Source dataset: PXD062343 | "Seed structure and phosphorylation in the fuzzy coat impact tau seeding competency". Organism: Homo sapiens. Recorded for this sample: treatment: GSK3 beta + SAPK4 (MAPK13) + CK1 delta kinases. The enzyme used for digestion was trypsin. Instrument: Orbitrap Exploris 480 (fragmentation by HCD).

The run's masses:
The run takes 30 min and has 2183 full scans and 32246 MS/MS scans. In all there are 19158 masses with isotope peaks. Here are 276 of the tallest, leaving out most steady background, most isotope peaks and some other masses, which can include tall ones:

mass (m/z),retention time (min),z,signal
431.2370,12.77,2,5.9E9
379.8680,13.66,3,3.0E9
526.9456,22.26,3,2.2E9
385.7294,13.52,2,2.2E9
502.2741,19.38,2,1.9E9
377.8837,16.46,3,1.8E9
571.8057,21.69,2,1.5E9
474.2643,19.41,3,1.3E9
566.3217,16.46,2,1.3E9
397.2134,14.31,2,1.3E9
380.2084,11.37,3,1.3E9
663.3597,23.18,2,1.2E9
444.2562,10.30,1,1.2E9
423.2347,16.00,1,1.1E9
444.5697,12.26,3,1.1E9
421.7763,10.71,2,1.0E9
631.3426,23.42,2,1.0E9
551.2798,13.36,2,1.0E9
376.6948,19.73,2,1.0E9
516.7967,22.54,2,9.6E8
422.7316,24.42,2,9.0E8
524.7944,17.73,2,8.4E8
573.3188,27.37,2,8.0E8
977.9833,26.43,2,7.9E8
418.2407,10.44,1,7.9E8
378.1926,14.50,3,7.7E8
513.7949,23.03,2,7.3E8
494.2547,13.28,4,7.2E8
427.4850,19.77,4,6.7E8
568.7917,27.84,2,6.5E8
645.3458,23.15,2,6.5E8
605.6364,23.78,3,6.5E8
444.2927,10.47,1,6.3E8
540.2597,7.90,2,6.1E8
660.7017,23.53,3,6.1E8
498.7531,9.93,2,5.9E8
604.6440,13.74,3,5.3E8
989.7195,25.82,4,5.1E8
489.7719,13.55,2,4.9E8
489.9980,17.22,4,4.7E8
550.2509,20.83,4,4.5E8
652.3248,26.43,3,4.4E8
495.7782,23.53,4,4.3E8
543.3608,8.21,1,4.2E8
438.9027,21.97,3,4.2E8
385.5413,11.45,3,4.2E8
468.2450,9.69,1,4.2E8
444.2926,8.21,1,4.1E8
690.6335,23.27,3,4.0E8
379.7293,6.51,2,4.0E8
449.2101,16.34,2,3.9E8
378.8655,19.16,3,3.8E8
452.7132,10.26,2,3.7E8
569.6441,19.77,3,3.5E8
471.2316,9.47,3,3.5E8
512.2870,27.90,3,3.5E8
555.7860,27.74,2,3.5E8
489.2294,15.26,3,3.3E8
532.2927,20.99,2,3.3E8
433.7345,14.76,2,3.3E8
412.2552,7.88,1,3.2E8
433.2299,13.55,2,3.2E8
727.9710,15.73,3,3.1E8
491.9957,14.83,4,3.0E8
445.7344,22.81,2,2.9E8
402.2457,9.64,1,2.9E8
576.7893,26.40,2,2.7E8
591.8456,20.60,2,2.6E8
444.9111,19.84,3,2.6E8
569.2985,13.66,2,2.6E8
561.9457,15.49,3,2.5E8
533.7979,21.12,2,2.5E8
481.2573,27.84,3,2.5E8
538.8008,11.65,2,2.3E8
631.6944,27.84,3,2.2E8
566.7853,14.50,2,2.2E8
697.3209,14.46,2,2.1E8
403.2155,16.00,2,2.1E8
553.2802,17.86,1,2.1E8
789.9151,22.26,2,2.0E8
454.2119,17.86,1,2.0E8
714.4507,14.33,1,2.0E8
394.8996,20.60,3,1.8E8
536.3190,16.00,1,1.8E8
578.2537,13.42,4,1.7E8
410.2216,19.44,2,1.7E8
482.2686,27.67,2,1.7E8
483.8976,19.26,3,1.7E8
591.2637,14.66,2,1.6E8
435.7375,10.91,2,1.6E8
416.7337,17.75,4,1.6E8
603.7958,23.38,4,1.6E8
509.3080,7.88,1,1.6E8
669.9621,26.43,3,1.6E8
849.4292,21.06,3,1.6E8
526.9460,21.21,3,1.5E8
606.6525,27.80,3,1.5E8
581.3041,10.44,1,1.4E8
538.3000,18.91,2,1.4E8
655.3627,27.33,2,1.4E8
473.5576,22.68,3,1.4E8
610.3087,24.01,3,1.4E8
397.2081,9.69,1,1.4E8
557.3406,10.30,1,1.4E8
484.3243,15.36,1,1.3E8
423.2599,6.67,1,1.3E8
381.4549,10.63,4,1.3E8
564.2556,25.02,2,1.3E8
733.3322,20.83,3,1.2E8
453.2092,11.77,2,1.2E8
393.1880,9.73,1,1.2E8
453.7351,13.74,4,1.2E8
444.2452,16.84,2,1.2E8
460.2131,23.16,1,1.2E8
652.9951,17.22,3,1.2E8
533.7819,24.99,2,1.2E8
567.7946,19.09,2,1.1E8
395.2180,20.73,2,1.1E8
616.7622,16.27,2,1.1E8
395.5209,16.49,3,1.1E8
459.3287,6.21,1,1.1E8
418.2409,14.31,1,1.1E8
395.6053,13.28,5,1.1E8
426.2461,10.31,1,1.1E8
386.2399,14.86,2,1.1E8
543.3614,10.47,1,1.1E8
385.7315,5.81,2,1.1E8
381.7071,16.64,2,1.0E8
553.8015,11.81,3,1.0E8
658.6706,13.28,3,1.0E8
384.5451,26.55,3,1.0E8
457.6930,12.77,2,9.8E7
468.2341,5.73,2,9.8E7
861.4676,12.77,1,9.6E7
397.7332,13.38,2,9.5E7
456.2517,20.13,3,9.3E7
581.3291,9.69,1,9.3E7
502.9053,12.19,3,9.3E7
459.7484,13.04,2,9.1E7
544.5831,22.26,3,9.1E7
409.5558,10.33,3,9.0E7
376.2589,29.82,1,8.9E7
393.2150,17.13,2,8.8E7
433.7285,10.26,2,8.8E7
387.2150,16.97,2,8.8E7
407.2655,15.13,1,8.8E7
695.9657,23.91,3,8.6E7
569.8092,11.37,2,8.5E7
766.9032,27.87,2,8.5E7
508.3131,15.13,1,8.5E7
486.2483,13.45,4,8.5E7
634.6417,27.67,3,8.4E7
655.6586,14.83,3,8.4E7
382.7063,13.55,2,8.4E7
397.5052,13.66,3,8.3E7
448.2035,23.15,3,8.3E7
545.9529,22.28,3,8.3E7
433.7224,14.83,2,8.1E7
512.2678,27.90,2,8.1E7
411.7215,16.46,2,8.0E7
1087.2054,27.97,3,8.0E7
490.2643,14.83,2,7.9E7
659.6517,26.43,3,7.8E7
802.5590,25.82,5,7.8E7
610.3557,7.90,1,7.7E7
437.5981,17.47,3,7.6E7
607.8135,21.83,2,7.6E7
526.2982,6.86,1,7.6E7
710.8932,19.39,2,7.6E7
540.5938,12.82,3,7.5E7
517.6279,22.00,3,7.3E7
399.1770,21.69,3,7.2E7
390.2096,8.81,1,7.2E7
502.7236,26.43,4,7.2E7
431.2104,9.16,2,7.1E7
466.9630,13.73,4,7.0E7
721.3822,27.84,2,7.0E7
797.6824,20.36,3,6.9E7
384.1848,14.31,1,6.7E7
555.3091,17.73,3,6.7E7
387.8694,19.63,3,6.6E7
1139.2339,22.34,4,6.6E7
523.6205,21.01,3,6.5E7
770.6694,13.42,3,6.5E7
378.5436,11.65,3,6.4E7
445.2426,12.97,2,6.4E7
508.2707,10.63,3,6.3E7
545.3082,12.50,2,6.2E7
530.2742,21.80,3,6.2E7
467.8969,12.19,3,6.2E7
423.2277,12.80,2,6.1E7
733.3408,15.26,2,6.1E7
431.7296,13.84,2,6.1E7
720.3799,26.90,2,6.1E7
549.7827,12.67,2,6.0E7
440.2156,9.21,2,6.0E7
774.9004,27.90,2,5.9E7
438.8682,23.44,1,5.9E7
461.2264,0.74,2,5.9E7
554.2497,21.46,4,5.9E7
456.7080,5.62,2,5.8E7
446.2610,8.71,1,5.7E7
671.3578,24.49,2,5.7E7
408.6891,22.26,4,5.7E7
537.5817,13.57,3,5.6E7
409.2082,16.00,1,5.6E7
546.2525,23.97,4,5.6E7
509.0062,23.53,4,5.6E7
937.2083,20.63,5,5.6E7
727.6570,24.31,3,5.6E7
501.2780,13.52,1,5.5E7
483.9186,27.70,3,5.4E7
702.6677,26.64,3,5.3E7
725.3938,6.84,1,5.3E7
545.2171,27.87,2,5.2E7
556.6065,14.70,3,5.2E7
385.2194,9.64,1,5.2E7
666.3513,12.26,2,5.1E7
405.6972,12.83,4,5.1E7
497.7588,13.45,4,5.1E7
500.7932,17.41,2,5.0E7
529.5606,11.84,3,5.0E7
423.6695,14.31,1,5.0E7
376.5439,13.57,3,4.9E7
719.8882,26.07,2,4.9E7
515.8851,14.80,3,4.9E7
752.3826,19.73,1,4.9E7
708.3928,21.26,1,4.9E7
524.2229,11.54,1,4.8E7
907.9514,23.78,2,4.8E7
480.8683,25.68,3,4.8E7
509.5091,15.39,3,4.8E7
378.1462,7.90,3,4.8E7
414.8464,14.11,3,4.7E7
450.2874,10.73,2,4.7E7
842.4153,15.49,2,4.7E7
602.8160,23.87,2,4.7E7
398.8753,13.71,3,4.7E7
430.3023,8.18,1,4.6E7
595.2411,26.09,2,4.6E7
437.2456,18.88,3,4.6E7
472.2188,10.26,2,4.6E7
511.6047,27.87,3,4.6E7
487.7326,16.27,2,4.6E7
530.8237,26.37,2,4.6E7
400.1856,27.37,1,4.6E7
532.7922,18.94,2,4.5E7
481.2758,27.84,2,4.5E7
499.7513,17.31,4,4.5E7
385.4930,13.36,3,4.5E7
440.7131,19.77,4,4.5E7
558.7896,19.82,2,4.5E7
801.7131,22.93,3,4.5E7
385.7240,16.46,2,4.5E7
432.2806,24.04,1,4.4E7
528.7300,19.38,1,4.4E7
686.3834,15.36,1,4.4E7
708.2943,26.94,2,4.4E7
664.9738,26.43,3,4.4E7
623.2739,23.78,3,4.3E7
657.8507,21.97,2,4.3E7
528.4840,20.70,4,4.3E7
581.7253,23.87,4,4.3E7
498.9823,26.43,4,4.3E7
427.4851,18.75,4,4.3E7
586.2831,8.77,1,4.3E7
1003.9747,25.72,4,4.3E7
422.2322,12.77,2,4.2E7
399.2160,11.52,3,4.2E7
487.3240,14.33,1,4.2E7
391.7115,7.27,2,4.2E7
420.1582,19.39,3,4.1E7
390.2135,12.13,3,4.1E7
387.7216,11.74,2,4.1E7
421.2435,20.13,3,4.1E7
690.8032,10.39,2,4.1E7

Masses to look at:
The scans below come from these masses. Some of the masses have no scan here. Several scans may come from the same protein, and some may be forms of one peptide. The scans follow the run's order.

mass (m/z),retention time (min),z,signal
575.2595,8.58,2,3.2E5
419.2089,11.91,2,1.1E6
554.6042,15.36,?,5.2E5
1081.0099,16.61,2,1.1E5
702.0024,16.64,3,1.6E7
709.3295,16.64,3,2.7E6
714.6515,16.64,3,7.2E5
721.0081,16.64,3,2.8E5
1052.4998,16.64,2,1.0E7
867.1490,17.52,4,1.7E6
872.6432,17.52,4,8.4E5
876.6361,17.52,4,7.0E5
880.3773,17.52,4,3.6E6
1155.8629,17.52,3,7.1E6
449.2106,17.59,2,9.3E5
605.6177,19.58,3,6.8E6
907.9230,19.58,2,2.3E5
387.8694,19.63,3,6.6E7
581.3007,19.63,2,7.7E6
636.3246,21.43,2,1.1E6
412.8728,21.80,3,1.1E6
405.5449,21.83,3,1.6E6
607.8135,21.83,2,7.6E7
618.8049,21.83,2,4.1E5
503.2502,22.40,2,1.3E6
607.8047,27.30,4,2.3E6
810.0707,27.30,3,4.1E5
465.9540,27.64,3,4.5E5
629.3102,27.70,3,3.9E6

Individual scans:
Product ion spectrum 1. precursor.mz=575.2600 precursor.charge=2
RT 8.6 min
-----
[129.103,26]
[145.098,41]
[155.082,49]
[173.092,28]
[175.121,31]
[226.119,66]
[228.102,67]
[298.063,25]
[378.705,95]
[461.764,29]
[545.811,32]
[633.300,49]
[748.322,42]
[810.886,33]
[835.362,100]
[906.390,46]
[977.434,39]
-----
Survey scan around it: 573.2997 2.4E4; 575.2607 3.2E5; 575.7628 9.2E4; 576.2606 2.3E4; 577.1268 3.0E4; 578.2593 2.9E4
Assignment: ATAASDANTGDR
Confidence: firm
Fragment annotation: 175.121: y1, 633.300: y6, 748.322: y7, 835.362: y8, 906.390: y9, 977.434: y10, 173.092: b2, 155.082: b2-H2O, 226.119: b3-H2O, 145.098: a2

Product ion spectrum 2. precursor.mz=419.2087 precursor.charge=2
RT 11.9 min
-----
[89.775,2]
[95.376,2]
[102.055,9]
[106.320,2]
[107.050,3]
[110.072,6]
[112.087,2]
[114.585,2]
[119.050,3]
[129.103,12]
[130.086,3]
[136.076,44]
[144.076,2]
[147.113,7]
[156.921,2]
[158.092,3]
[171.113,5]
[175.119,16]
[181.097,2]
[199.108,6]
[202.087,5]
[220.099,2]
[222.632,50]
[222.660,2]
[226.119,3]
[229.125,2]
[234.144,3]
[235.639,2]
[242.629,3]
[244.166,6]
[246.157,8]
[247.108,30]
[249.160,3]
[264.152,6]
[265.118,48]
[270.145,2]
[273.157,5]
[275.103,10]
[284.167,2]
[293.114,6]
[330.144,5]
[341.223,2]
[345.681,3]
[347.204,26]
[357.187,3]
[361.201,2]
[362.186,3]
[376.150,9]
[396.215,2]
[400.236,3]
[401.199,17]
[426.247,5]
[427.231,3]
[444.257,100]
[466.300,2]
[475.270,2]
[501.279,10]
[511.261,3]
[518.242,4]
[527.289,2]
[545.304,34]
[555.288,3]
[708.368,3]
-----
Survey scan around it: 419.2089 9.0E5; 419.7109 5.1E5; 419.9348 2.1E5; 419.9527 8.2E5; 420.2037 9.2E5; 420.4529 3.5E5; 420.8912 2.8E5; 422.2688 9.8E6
Assignment: EYTPTAR
Confidence: firm
Fragment annotation: 175.119: y1, 246.157: y2, 347.204: y3, 444.257: y4, 222.632: y4²⁺, 545.304: y5, 273.157: y5²⁺, 708.368: y6, 293.114: b2, 158.092: y1-NH3, 426.247: y4-H2O, 427.231: y4-NH3, 527.289: y5-H2O, 264.152: y5-H2O²⁺, 345.681: y6-H2O²⁺, 275.103: b2-H2O, 376.150: b3-H2O, 102.055: a1, 265.118: a2, 171.113: internal TP-CO, 181.097: internal TP-H2O, 199.108: internal TP, 270.145: internal PTA, 112.087: R-NH3 immonium, 136.076: Y immonium

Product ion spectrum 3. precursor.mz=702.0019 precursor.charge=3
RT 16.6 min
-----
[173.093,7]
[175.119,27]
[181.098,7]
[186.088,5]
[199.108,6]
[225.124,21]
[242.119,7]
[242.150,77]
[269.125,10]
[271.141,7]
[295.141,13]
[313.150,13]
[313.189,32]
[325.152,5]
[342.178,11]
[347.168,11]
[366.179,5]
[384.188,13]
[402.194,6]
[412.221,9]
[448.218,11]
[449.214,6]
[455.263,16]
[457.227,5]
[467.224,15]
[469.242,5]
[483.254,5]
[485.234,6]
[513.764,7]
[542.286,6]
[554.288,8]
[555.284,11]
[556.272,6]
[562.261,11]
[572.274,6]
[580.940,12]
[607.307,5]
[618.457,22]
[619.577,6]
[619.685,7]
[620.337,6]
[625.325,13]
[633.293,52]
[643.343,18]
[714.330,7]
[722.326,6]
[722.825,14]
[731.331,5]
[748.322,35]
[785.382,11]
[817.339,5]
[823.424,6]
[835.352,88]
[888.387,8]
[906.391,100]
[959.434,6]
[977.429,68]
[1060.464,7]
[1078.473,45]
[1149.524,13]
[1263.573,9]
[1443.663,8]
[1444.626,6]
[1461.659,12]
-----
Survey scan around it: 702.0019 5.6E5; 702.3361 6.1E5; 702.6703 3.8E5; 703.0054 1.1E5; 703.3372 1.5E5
Against scan 1, the neutral mass is about 954.48 Da heavier. Shared peaks include that scan's y1, y6, y7, y8, y9 and y10.
Assignment: IQAAASTPTNATAASDANTGDR
Confidence: firm
Fragment annotation: 175.119: y1, 347.168: y3, 448.218: y4, 562.261: y5, 633.293: y6, 748.322: y7, 835.352: y8, 906.391: y9, 977.429: y10, 1078.473: y11, 1149.524: y12, 1263.573: y13, 1461.659: y15, 731.331: y15²⁺, 242.150: b2, 313.189: b3, 455.263: b5, 542.286: b6, 643.343: b7, 817.339: y8-H2O, 888.387: y9-H2O, 959.434: y10-H2O, 1060.464: y11-H2O, 1443.663: y15-H2O, 1444.626: y15-NH3, 722.326: y15-H2O²⁺, 722.825: y15-NH3²⁺, 225.124: b2-NH3, 625.325: b7-H2O, 823.424: b9-H2O, 173.093: internal AT, 181.098: internal TP-H2O, 186.088: internal NA, 199.108: internal TP, 271.141: internal QAA, 295.141: internal PTN-H2O, 313.150: internal PTN, 342.178: internal QAAA, 384.188: internal PTNA, 485.234: internal PTNAT, 556.272: internal PTNATA

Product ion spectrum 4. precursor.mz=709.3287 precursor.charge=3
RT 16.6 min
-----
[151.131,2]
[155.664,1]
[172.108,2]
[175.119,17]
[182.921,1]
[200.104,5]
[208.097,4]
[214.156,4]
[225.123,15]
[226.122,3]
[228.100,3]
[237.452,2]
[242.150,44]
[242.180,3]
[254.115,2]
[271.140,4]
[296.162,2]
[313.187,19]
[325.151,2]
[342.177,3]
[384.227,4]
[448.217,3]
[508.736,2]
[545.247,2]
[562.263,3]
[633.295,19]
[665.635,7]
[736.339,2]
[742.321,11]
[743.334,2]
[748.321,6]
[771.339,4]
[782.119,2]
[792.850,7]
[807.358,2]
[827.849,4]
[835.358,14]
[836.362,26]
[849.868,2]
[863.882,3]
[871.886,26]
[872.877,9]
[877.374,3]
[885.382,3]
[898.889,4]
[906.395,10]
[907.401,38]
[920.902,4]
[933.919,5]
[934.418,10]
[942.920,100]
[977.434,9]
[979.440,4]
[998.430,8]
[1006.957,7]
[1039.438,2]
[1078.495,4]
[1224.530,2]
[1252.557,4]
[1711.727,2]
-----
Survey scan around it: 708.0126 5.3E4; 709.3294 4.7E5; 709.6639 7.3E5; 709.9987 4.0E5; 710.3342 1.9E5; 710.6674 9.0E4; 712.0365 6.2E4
Assignment: no confident match

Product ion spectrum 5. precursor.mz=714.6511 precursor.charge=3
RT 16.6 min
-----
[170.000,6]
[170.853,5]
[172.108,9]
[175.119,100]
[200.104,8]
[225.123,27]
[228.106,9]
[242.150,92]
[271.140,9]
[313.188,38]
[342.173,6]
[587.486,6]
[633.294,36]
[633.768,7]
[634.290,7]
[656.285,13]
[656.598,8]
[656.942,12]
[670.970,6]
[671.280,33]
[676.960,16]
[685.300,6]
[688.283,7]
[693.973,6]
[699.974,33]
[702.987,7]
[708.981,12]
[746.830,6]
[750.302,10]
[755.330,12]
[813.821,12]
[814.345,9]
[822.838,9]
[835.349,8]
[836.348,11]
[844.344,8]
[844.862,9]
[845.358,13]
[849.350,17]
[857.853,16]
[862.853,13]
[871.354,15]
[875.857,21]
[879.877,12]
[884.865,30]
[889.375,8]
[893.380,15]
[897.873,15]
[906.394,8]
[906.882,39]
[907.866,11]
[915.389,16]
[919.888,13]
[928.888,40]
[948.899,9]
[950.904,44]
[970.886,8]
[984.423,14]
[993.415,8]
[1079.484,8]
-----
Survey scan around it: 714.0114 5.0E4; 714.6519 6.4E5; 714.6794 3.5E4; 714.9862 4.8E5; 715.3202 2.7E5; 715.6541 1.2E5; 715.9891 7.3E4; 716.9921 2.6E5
Assignment: IQAAASTPTNATAASDANTGDR and a calcium ion in place of two protons (+37.947 Da), position not fixed by the fragments
Confidence: tentative
Fragment annotation: 175.119: y1, 633.294: y6, 750.302: y15²⁺, 844.344: y17²⁺, 879.877: y18²⁺, 915.389: y19²⁺, 950.904: y20²⁺, 676.960: y21³⁺, 242.150: b2, 313.188: b3, 835.349: y17-H2O²⁺, 871.354: y18-NH3²⁺, 906.394: y19-H2O²⁺, 906.882: y19-NH3²⁺, 225.123: b2-NH3, 708.981: precursor-NH3³⁺, 172.108: internal QA-CO, 200.104: internal QA, 271.140: internal QAA

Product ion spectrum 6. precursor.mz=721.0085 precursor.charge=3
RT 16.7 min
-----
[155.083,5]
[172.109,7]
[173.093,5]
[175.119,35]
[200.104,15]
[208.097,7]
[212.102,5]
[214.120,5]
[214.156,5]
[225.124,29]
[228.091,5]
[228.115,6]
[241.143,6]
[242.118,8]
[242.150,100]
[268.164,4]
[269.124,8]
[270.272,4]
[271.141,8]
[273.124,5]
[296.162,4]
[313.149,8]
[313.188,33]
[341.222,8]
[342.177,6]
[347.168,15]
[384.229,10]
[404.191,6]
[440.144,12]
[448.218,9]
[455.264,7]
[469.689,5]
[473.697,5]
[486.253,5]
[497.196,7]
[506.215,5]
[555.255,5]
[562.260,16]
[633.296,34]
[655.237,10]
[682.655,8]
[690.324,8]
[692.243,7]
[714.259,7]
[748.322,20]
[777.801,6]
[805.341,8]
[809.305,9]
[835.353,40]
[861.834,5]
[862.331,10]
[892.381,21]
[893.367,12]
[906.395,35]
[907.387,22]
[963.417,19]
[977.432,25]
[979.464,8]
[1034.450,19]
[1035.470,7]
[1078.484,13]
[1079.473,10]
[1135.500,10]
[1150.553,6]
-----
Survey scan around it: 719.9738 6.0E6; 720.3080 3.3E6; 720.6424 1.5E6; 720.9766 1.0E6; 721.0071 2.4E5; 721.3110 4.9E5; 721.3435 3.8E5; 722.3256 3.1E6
Assignment: IQAAASTPTNATAASD[+57.0215]ANTGDR
Confidence: speculative
Fragment annotation: 175.119: y1, 347.168: y3, 448.218: y4, 562.260: y5, 633.296: y6, 805.341: y7, 892.381: y8, 963.417: y9, 1034.450: y10, 1135.500: y11, 242.150: b2, 313.188: b3, 384.229: b4, 455.264: b5, 273.124: y2-NH3, 473.697: y9-NH3²⁺, 225.124: b2-NH3, 296.162: b3-NH3, 214.156: a2, 155.083: internal AT-H2O, 172.109: internal QA-CO, 173.093: internal AT, 200.104: internal QA, 214.120: internal AAA, 271.141: internal QAA, 313.149: internal PTN, 342.177: internal QAAA

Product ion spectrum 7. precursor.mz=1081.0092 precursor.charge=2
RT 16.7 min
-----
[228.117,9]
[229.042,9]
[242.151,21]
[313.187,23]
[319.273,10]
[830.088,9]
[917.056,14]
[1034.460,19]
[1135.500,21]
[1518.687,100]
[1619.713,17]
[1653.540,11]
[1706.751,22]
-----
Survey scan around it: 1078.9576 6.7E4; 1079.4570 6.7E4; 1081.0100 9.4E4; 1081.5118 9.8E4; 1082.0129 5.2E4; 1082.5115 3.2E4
Assignment: IQAAASTPTNATAASD[+57.0215]ANTGDR
Confidence: speculative
Alternative assignments: IQAAASTPTNATAASDANTGD[+57.0215]R [speculative]
Fragment annotation, taking the likeliest candidate: 1034.460: y10, 1135.500: y11, 1518.687: y15, 1619.713: y16, 1706.751: y17, 242.151: b2, 313.187: b3

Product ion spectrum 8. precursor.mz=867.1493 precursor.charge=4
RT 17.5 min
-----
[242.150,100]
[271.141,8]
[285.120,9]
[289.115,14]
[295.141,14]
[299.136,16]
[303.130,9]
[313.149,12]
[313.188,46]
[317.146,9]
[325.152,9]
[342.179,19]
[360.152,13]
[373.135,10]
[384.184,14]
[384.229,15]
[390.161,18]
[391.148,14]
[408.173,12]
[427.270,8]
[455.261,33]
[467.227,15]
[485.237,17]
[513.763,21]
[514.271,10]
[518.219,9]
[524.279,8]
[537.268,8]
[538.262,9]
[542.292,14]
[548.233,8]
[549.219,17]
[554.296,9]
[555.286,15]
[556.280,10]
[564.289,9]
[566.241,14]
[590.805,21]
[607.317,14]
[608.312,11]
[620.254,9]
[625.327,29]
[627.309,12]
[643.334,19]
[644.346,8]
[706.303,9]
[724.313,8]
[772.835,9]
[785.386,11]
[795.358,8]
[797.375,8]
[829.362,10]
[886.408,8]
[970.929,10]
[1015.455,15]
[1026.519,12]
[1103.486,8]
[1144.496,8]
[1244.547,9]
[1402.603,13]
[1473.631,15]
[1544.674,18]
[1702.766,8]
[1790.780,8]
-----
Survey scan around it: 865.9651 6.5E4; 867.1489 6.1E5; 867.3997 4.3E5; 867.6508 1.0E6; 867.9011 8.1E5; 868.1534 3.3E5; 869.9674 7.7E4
Against scan 3, the neutral mass is about 1361.58 Da heavier. Shared peaks include scan 3's b2, b3, b5, b6 and b7.
Assignment: IQAAASTPTNATAASDANTGDRGQTNNAASASASNST
Confidence: good
Fragment annotation: 408.173: y4, 566.241: y6, 724.313: y8, 795.358: y9, 242.150: b2, 313.188: b3, 384.229: b4, 455.261: b5, 542.292: b6, 643.334: b7, 1026.519: b11, 303.130: y3-H2O, 390.161: y4-H2O, 391.148: y4-NH3, 548.233: y6-H2O, 549.219: y6-NH3, 620.254: y7-NH3, 706.303: y8-H2O, 524.279: b6-H2O, 625.327: b7-H2O, 427.270: a5, 271.141: internal QAA, 289.115: internal SNS, 295.141: internal PTN-H2O, 313.149: internal PTN, 317.146: internal ASAS, 342.179: internal QAAA, 360.152: internal SASN, 485.237: internal PTNAT

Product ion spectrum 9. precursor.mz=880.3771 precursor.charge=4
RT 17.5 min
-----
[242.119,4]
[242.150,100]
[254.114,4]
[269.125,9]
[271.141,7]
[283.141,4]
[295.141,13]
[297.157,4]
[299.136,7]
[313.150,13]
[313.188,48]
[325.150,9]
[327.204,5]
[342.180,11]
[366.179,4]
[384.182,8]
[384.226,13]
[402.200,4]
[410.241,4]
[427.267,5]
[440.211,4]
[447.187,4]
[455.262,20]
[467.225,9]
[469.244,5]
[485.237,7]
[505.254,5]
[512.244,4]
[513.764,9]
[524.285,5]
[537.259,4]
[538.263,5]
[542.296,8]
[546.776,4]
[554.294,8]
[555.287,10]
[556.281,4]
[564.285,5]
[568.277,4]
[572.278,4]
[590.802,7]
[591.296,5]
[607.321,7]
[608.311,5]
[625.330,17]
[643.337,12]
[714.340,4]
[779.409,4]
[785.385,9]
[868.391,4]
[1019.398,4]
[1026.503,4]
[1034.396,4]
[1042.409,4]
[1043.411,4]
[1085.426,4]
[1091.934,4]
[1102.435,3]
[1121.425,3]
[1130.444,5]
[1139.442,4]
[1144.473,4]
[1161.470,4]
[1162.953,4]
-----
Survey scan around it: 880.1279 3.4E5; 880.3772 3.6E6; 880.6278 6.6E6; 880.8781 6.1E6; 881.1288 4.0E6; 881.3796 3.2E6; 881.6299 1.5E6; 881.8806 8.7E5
Assignment: IQAAASTPTNATAASDANTGDRGQTNNAASASASNST with an iron(III) ion in place of three protons (+52.911 Da) (unlocalised)
Confidence: tentative
Fragment annotation: 242.150: b2, 313.188: b3, 384.226: b4, 455.262: b5, 542.296: b6, 643.337: b7, 1026.503: b11, 524.285: b6-H2O, 625.330: b7-H2O, 427.267: a5, 271.141: internal QAA, 295.141: internal PTN-H2O, 313.150: internal PTN, 342.180: internal QAAA, 485.237: internal PTNAT

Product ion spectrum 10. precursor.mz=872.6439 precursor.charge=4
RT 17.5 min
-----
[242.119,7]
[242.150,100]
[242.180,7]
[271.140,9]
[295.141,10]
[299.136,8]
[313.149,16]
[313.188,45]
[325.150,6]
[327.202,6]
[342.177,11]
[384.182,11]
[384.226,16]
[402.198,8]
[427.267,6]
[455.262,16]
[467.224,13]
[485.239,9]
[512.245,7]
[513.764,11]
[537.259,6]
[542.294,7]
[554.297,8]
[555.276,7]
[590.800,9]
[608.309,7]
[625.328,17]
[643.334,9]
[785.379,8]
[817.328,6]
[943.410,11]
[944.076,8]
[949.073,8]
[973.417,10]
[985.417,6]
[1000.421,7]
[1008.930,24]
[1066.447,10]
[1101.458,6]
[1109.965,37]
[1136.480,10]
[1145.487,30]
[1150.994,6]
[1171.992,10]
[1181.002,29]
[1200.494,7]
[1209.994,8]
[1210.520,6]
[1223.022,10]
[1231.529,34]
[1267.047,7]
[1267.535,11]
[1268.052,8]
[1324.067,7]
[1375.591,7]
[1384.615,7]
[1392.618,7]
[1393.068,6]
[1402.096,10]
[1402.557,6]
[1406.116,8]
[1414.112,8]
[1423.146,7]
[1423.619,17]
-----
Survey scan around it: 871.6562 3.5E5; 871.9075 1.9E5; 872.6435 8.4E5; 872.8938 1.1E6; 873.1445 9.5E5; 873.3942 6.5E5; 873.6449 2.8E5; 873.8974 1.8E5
Assignment: not identified

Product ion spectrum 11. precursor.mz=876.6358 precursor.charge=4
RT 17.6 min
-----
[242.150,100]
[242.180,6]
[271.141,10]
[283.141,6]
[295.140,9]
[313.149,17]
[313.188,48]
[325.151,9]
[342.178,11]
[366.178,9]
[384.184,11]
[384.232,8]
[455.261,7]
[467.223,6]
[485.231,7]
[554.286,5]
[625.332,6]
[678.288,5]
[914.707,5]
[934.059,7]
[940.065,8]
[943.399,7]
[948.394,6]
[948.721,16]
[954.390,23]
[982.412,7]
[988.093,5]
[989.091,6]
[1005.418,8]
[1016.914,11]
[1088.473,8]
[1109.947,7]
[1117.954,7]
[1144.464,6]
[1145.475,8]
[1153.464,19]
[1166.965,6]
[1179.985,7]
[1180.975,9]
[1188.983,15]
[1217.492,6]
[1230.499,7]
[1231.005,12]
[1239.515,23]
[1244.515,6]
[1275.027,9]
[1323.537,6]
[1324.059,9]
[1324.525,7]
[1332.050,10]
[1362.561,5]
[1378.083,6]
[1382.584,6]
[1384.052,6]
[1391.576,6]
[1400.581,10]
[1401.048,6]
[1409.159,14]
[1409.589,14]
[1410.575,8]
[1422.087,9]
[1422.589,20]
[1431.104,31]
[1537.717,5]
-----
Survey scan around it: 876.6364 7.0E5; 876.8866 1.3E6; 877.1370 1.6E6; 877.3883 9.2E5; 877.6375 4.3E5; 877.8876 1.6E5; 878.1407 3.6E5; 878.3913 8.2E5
Assignment: IQAAASTPTNATAASDANTGDRGQTNNAASASASNST + a calcium ion in place of two protons (+37.947 Da) (site open)
Confidence: tentative
Fragment annotation: 1016.914: y21²⁺, 1117.954: y23²⁺, 1153.464: y24²⁺, 1188.983: y25²⁺, 1239.515: y26²⁺, 1275.027: y27²⁺, 1332.050: y28²⁺, 1382.584: y29²⁺, 1431.104: y30²⁺, 242.150: b2, 313.188: b3, 455.261: b5, 1144.464: y24-H2O²⁺, 1179.985: y25-H2O²⁺, 1230.499: y26-H2O²⁺, 1231.005: y26-NH3²⁺, 1323.537: y28-NH3²⁺, 1422.087: y30-H2O²⁺, 1422.589: y30-NH3²⁺, 625.332: b7-H2O, 271.141: internal QAA, 295.140: internal PTN-H2O, 313.149: internal PTN, 342.178: internal QAAA

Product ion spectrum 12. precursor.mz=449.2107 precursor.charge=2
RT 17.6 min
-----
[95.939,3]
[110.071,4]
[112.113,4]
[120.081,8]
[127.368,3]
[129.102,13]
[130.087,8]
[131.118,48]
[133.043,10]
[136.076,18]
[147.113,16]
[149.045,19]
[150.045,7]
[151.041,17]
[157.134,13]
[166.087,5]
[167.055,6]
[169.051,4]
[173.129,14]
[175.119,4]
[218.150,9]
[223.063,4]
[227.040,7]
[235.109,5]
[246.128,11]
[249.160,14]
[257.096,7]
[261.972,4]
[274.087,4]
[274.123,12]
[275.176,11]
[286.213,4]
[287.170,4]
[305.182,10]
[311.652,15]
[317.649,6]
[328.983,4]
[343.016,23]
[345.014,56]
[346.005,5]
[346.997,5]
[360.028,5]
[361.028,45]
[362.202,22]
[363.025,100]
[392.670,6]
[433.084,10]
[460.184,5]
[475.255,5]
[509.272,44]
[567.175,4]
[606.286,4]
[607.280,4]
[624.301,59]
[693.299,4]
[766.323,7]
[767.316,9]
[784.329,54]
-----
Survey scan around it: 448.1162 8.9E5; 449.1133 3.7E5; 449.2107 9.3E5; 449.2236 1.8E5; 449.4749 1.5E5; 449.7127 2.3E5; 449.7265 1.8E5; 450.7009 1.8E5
Assignment: LC[+57.0215]DFGSAK
Confidence: firm
Fragment annotation: 147.113: y1, 218.150: y2, 305.182: y3, 362.202: y4, 509.272: y5, 624.301: y6, 784.329: y7, 392.670: y7²⁺, 274.123: b2, 129.102: y1-H2O, 130.087: y1-NH3, 287.170: y3-H2O, 606.286: y6-H2O, 607.280: y6-NH3, 766.323: y7-H2O, 246.128: a2, 120.081: F immonium, 133.043: C(cam) immonium

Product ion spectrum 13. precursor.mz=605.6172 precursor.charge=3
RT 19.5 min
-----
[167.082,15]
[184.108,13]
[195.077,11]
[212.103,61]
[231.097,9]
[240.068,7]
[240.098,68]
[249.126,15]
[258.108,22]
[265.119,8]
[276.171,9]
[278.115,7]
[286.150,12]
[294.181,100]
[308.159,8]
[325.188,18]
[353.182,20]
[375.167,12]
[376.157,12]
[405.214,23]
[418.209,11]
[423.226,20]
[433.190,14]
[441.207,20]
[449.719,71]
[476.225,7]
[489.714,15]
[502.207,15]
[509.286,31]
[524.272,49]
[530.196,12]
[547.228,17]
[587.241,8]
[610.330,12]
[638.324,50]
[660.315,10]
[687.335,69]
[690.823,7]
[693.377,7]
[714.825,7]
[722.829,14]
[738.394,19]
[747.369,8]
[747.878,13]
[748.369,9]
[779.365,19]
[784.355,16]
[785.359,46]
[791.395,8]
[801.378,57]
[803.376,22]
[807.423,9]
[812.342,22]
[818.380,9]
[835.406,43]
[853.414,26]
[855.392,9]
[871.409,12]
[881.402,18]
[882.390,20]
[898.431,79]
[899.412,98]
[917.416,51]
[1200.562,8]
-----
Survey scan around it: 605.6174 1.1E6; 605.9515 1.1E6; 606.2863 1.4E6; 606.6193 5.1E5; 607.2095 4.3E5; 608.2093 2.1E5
Assignment: EQIREM[+15.9949]NPNYTEFK
Confidence: firm
Fragment annotation: 294.181: y2, 423.226: y3, 524.272: y4, 687.335: y5, 801.378: y6, 898.431: y7, 449.719: y7²⁺, 722.829: y11²⁺, 779.365: y12²⁺, 258.108: b2, 803.376: b6, 917.416: b7, 276.171: y2-H2O, 405.214: y3-H2O, 784.355: y6-NH3, 881.402: y7-NH3, 441.207: y7-NH3²⁺, 747.369: y12-CH4SO²⁺, 240.098: b2-H2O, 353.182: b3-H2O, 509.286: b4-H2O, 638.324: b5-H2O, 785.359: b6-H2O, 853.414: b7-CH4SO, 899.412: b7-H2O, 184.108: internal NP-CO, 212.103: internal NP, 231.097: internal TE, 265.119: internal YT, 278.115: internal NY, 286.150: internal RE, 375.167: internal PNY, 433.190: internal REM[+15.9949], 547.228: internal REM[+15.9949]N

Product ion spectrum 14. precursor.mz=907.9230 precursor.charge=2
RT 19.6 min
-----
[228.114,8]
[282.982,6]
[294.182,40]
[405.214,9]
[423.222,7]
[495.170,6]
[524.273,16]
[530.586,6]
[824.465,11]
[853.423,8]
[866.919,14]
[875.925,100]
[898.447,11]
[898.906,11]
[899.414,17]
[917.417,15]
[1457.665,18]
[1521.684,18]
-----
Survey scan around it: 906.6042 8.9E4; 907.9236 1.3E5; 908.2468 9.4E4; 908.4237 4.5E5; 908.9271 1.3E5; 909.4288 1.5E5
Same neutral mass as scan 13, at another charge and at about the same time. Recurring here: that scan's b7, y2, y3, y4 and y7.
Assignment: EQIREM[+15.9949]NPNYTEFK
Confidence: good
Fragment annotation: 294.182: y2, 423.222: y3, 524.273: y4, 898.447: y7, 917.417: b7, 1521.684: b12, 405.214: y3-H2O, 853.423: b7-CH4SO, 1457.665: b12-CH4SO, 875.925: precursor-CH4SO²⁺, 898.906: precursor-H2O²⁺, 899.414: precursor-NH3²⁺

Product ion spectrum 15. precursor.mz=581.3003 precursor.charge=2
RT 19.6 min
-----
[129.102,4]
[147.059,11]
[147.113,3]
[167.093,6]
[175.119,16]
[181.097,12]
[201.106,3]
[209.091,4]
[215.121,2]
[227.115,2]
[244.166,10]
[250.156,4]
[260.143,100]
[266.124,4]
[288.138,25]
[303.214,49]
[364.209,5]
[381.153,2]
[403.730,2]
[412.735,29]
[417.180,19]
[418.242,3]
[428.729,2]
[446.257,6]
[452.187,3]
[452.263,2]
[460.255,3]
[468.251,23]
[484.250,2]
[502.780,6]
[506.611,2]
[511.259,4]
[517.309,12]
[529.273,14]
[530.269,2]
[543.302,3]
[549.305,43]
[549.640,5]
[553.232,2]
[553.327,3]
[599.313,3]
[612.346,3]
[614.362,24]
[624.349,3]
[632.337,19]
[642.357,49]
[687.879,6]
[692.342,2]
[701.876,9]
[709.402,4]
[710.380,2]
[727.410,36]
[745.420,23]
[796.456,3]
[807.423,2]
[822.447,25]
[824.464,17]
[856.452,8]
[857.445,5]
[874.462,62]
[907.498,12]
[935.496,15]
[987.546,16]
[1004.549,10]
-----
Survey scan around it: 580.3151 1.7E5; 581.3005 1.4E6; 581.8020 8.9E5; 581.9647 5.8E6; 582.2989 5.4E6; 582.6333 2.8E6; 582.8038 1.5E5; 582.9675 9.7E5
Assignment: WTELDDVKR
Confidence: good
Fragment annotation: 175.119: y1, 303.214: y2, 517.309: y4, 632.337: y5, 745.420: y6, 874.462: y7, 288.138: b2, 417.180: b3, 250.156: y4-H2O²⁺, 727.410: y6-H2O, 364.209: y6-H2O²⁺, 856.452: y7-H2O, 857.445: y7-NH3, 428.729: y7-H2O²⁺, 260.143: a2

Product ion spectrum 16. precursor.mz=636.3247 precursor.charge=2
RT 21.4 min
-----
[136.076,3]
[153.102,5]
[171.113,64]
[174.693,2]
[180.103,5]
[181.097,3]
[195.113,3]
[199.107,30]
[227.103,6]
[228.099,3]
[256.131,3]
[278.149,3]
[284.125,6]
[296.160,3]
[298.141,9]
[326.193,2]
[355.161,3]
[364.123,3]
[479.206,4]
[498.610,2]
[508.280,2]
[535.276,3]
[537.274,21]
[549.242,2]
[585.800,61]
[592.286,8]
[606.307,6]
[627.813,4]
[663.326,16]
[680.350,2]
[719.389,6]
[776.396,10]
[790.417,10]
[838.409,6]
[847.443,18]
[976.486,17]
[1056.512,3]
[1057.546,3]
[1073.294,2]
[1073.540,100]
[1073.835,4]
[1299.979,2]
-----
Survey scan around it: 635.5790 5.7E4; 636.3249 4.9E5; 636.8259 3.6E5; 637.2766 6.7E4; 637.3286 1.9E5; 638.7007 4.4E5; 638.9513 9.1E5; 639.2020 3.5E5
Assignment: none found

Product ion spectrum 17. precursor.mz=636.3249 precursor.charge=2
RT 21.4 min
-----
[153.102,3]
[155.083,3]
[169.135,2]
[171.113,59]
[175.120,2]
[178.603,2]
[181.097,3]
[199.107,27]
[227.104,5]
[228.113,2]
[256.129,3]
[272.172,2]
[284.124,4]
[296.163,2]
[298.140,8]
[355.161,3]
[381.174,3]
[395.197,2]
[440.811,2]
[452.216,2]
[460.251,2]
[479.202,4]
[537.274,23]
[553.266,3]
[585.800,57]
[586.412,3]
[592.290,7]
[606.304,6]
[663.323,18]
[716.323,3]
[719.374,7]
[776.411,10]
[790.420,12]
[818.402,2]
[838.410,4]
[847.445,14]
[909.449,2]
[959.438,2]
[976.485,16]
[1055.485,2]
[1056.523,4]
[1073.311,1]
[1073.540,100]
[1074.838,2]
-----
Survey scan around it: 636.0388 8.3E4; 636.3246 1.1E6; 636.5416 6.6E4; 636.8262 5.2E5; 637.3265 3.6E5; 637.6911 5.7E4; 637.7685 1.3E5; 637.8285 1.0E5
Assignment: unidentified

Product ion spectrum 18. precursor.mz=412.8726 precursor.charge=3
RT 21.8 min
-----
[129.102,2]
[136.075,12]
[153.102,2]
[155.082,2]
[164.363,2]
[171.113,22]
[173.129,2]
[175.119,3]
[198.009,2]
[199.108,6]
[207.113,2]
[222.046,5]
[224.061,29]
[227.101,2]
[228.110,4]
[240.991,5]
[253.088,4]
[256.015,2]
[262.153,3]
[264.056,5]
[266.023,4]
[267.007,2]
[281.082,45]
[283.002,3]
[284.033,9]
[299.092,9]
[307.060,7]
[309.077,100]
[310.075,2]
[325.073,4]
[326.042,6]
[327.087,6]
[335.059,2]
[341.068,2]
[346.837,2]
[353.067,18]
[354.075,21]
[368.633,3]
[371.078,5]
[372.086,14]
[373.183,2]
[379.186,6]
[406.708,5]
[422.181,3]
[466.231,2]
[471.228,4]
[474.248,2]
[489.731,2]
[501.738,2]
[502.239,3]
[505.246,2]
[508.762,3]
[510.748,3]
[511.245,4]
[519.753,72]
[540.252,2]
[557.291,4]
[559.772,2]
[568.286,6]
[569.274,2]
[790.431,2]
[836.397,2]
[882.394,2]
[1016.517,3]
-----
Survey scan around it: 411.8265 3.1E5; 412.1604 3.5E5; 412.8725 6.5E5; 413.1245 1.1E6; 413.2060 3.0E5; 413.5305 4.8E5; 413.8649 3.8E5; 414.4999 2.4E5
Assignment: TPPEAIALC[+57.0215]SR, carrying a sodium ion in place of a proton (+21.982 Da) at an undetermined site
Confidence: good
Fragment annotation: 175.119: y1, 262.153: y2, 422.181: y3, 790.431: y7, 471.228: y8²⁺, 519.753: y9²⁺, 346.837: y9³⁺, 568.286: y10²⁺, 199.108: b2, 510.748: y9-H2O²⁺, 511.245: y9-NH3²⁺, 559.772: y10-NH3²⁺, 171.113: a2

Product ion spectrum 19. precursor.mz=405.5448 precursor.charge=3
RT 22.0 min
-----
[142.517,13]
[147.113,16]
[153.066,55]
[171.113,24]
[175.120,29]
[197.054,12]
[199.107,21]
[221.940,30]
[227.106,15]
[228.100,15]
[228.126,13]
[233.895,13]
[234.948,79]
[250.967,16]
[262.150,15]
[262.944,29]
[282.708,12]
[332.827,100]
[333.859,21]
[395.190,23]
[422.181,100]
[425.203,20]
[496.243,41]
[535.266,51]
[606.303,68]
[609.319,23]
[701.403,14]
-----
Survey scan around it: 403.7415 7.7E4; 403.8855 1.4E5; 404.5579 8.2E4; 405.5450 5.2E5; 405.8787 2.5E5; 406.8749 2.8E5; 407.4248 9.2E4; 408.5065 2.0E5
Relative to scan 18, this peptide measures about 21.98 Da lighter. The peaks in common include scan 18's b2, y1, y2 and y3.
Assignment: TPPEAIALC[+57.0215]SR
Confidence: firm
Fragment annotation: 175.120: y1, 262.150: y2, 422.181: y3, 535.266: y4, 606.303: y5, 199.107: b2, 425.203: b4, 496.243: b5, 609.319: b6, 171.113: a2, 395.190: internal PPEA

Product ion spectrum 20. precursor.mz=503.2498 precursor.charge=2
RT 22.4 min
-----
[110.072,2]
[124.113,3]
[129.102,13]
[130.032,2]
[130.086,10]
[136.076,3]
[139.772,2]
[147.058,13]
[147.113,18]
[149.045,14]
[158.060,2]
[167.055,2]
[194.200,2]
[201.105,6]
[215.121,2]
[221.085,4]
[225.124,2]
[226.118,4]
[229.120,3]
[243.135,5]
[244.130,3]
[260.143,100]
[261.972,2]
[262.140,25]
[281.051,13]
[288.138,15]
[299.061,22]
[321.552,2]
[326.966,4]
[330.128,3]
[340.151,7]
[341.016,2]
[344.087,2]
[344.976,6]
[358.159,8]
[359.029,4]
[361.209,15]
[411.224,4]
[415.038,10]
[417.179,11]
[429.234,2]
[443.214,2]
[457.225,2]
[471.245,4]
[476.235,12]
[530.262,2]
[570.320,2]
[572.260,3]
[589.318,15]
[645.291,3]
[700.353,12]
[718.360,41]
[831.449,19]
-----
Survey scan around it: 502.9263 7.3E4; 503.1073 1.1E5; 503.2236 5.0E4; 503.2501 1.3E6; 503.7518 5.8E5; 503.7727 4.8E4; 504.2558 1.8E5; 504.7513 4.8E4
Compared with scan 15, this peptide measures about 156.10 Da lighter. Shared peaks include that scan's b2 and b3. Shifted by that mass: that scan's y2 to 147.113 (y1 here), y4 to 361.209 (y3 here), y5 to 476.235 (y4 here), y6 to 589.318 (y5 here), y7 to 718.360 (y6 here).
Assignment: WTELDDVK
Confidence: good
Alternative assignments: WTELDVDK [speculative]
Fragment annotation, taking the likeliest candidate: 147.113: y1, 361.209: y3, 476.235: y4, 589.318: y5, 718.360: y6, 288.138: b2, 417.179: b3, 530.262: b4, 645.291: b5, 129.102: y1-H2O, 130.086: y1-NH3, 700.353: y6-H2O, 260.143: a2, 225.124: internal EL-H2O, 229.120: internal LD, 243.135: internal EL, 330.128: internal DDV, 340.151: internal ELD-H2O, 358.159: internal ELD, 443.214: internal LDDV

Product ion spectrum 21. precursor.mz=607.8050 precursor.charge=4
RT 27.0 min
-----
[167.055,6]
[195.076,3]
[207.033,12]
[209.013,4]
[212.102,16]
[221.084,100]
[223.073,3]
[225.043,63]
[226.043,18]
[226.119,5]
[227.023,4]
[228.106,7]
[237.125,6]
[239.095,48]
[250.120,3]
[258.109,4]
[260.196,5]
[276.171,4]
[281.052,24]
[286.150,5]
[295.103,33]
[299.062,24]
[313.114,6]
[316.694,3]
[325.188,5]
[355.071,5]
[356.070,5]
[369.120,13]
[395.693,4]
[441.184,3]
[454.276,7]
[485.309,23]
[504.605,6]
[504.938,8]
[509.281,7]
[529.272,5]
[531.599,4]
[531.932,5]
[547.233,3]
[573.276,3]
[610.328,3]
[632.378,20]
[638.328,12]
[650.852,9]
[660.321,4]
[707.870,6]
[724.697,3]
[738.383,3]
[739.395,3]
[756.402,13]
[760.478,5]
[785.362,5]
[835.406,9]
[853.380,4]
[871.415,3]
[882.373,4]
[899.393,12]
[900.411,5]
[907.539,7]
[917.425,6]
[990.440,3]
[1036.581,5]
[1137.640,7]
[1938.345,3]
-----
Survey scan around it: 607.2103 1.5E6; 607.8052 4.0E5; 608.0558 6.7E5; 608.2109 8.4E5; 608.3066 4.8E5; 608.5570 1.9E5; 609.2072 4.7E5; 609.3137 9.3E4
Compared with scan 14, this peptide measures about 613.36 Da heavier. Recurring here: that scan's b7. Shifted by that mass: that scan's y2 to 907.539 (y7 here), y3 to 1036.581 (y8 here), y4 to 1137.640 (y9 here).
Assignment: EQIREM[+15.9949]NPNYTEFKFPQIK
Confidence: firm
Fragment annotation: 260.196: y2, 485.309: y4, 632.378: y5, 316.694: y5²⁺, 760.478: y6, 907.539: y7, 454.276: y7²⁺, 1036.581: y8, 1137.640: y9, 650.852: y10²⁺, 707.870: y11²⁺, 756.402: y12²⁺, 504.605: y12³⁺, 258.109: b2, 917.425: b7, 509.281: b4-H2O, 638.328: b5-H2O, 785.362: b6-H2O, 899.393: b7-H2O, 547.233: internal REM[+15.9949]N, 504.938: y12³⁺ M+1

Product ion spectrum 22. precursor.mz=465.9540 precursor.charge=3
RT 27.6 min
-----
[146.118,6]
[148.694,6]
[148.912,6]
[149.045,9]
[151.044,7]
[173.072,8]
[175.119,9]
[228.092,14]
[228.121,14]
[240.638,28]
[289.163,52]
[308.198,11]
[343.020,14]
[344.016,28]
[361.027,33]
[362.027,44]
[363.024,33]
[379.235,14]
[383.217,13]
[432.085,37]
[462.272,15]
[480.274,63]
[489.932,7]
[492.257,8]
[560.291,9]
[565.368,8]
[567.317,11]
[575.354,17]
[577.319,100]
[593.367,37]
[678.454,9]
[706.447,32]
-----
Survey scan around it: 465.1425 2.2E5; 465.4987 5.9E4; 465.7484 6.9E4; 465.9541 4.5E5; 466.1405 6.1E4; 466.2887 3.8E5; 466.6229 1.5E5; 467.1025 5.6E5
Assignment: PPLATILIPPHAR
Confidence: firm
Fragment annotation: 175.119: y1, 383.217: y3, 240.638: y4²⁺, 577.319: y5, 289.163: y5²⁺, 308.198: b3, 379.235: b4, 480.274: b5, 593.367: b6, 706.447: b7, 560.291: y5-NH3, 462.272: b5-H2O, 575.354: b6-H2O, 565.368: a6, 678.454: a7

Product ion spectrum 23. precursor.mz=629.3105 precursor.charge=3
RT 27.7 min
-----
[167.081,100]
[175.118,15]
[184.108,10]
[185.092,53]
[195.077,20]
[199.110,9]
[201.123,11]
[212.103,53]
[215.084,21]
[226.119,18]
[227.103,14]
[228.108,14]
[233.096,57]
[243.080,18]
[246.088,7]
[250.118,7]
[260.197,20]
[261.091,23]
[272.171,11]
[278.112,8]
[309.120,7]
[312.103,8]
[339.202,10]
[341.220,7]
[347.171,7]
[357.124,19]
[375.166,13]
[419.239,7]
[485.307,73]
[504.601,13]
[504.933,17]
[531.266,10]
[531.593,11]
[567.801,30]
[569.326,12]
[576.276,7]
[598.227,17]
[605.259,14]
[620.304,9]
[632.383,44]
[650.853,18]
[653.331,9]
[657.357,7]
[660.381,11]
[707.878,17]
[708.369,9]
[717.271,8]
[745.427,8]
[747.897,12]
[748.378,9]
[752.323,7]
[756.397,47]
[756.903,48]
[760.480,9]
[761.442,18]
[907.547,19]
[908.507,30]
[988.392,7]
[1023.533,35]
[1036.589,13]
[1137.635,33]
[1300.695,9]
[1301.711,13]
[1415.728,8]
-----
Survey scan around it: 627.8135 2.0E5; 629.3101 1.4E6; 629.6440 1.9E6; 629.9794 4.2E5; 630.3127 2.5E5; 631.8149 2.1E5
Against scan 21, the neutral mass is about 542.28 Da lighter. Recurring here: that scan's y6, y7, y8, y9, y10²⁺, y11²⁺, y12²⁺ and y12³⁺.
Assignment: EMNPNYTEFKFPQIK
Confidence: firm
Fragment annotation: 260.197: y2, 485.307: y4, 632.383: y5, 760.480: y6, 907.547: y7, 1036.589: y8, 1137.635: y9, 569.326: y9²⁺, 1300.695: y10, 650.853: y10²⁺, 707.878: y11²⁺, 756.397: y12²⁺, 504.601: y12³⁺, 261.091: b2, 747.897: y12-NH3²⁺, 243.080: b2-H2O, 357.124: b3-H2O, 233.096: a2, 339.202: internal PQI, 375.166: internal PNY, 605.259: internal PNYTE, 752.323: internal PNYTEF, 504.933: y12³⁺ M+1, 756.903: y12²⁺ M+1

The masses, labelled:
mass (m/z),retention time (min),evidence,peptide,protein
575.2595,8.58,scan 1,ATAASDANTGDR,GSK3B
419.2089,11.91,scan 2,EYTPTAR,GSK3B
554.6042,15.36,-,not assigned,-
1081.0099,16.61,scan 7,IQAAASTPTNATAASD[+57.0215]ANTGDR (only a guess),"GSK3B, if the peptide is right"
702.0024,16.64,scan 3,IQAAASTPTNATAASDANTGDR,GSK3B
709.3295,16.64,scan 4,not assigned,-
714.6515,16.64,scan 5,"IQAAASTPTNATAASDANTGDR and a calcium ion in place of two protons (+37.947 Da), position not fixed by the fragments (only a guess)","GSK3B, if the peptide is right"
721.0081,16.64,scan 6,IQAAASTPTNATAASD[+57.0215]ANTGDR (only a guess),"GSK3B, if the peptide is right"
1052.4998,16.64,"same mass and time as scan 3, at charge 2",IQAAASTPTNATAASDANTGDR,GSK3B
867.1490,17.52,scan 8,IQAAASTPTNATAASDANTGDRGQTNNAASASASNST,GSK3B
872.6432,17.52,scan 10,not assigned,-
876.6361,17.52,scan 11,IQAAASTPTNATAASDANTGDRGQTNNAASASASNST with a calcium ion in place of two protons (+37.947 Da) (unlocalised) (only a guess),"GSK3B, if the peptide is right"
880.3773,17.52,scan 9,IQAAASTPTNATAASDANTGDRGQTNNAASASASNST with an iron(III) ion in place of three protons (+52.911 Da); the site is not settled (only a guess),"GSK3B, if the peptide is right"
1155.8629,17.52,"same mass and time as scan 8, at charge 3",IQAAASTPTNATAASDANTGDRGQTNNAASASASNST,GSK3B
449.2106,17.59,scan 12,LC[+57.0215]DFGSAK,GSK3B (or a close relative)
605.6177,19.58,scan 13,EQIREM[+15.9949]NPNYTEFK,GSK3B (or a close relative)
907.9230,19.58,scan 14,EQIREM[+15.9949]NPNYTEFK,GSK3B (or a close relative)
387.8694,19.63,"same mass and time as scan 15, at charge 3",WTELDDVKR,COL17A1
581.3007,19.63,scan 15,WTELDDVKR,COL17A1
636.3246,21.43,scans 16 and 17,not assigned,-
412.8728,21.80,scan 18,"TPPEAIALC[+57.0215]SR, carrying a sodium ion in place of a proton (+21.982 Da) at an undetermined site",GSK3B
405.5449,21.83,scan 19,TPPEAIALC[+57.0215]SR,GSK3B
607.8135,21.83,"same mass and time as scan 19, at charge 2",TPPEAIALC[+57.0215]SR,GSK3B
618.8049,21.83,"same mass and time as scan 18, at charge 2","TPPEAIALC[+57.0215]SR and a sodium ion in place of a proton (+21.982 Da), position not fixed by the fragments",GSK3B
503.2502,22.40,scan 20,WTELDDVK,COL17A1
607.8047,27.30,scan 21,EQIREM[+15.9949]NPNYTEFKFPQIK,GSK3B (or a close relative)
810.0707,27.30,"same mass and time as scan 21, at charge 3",EQIREM[+15.9949]NPNYTEFKFPQIK,GSK3B (or a close relative)
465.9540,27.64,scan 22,PPLATILIPPHAR,GSK3B
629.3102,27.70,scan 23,EMNPNYTEFKFPQIK,GSK3B (or a close relative)

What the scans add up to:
- Scans 1, 2, 3, 8, 12, 13, 14, 18, 19, 21, 22 and 23: 10 peptides of Glycogen synthase kinase-3 beta (GSK3B, P49841). These scans cover residues 198-205, 279-297, 309-319, 322-328 and 371-420 of its 420 residues. 4 of the peptides could also come from a close relative. Scans 5, 6, 7, 9 and 11 may belong here too.
- Scans 15 and 20: 2 peptides of Collagen alpha-1(XVII) chain (COL17A1, Q9UMD9). These scans cover residues 155-163 of its 1497 residues.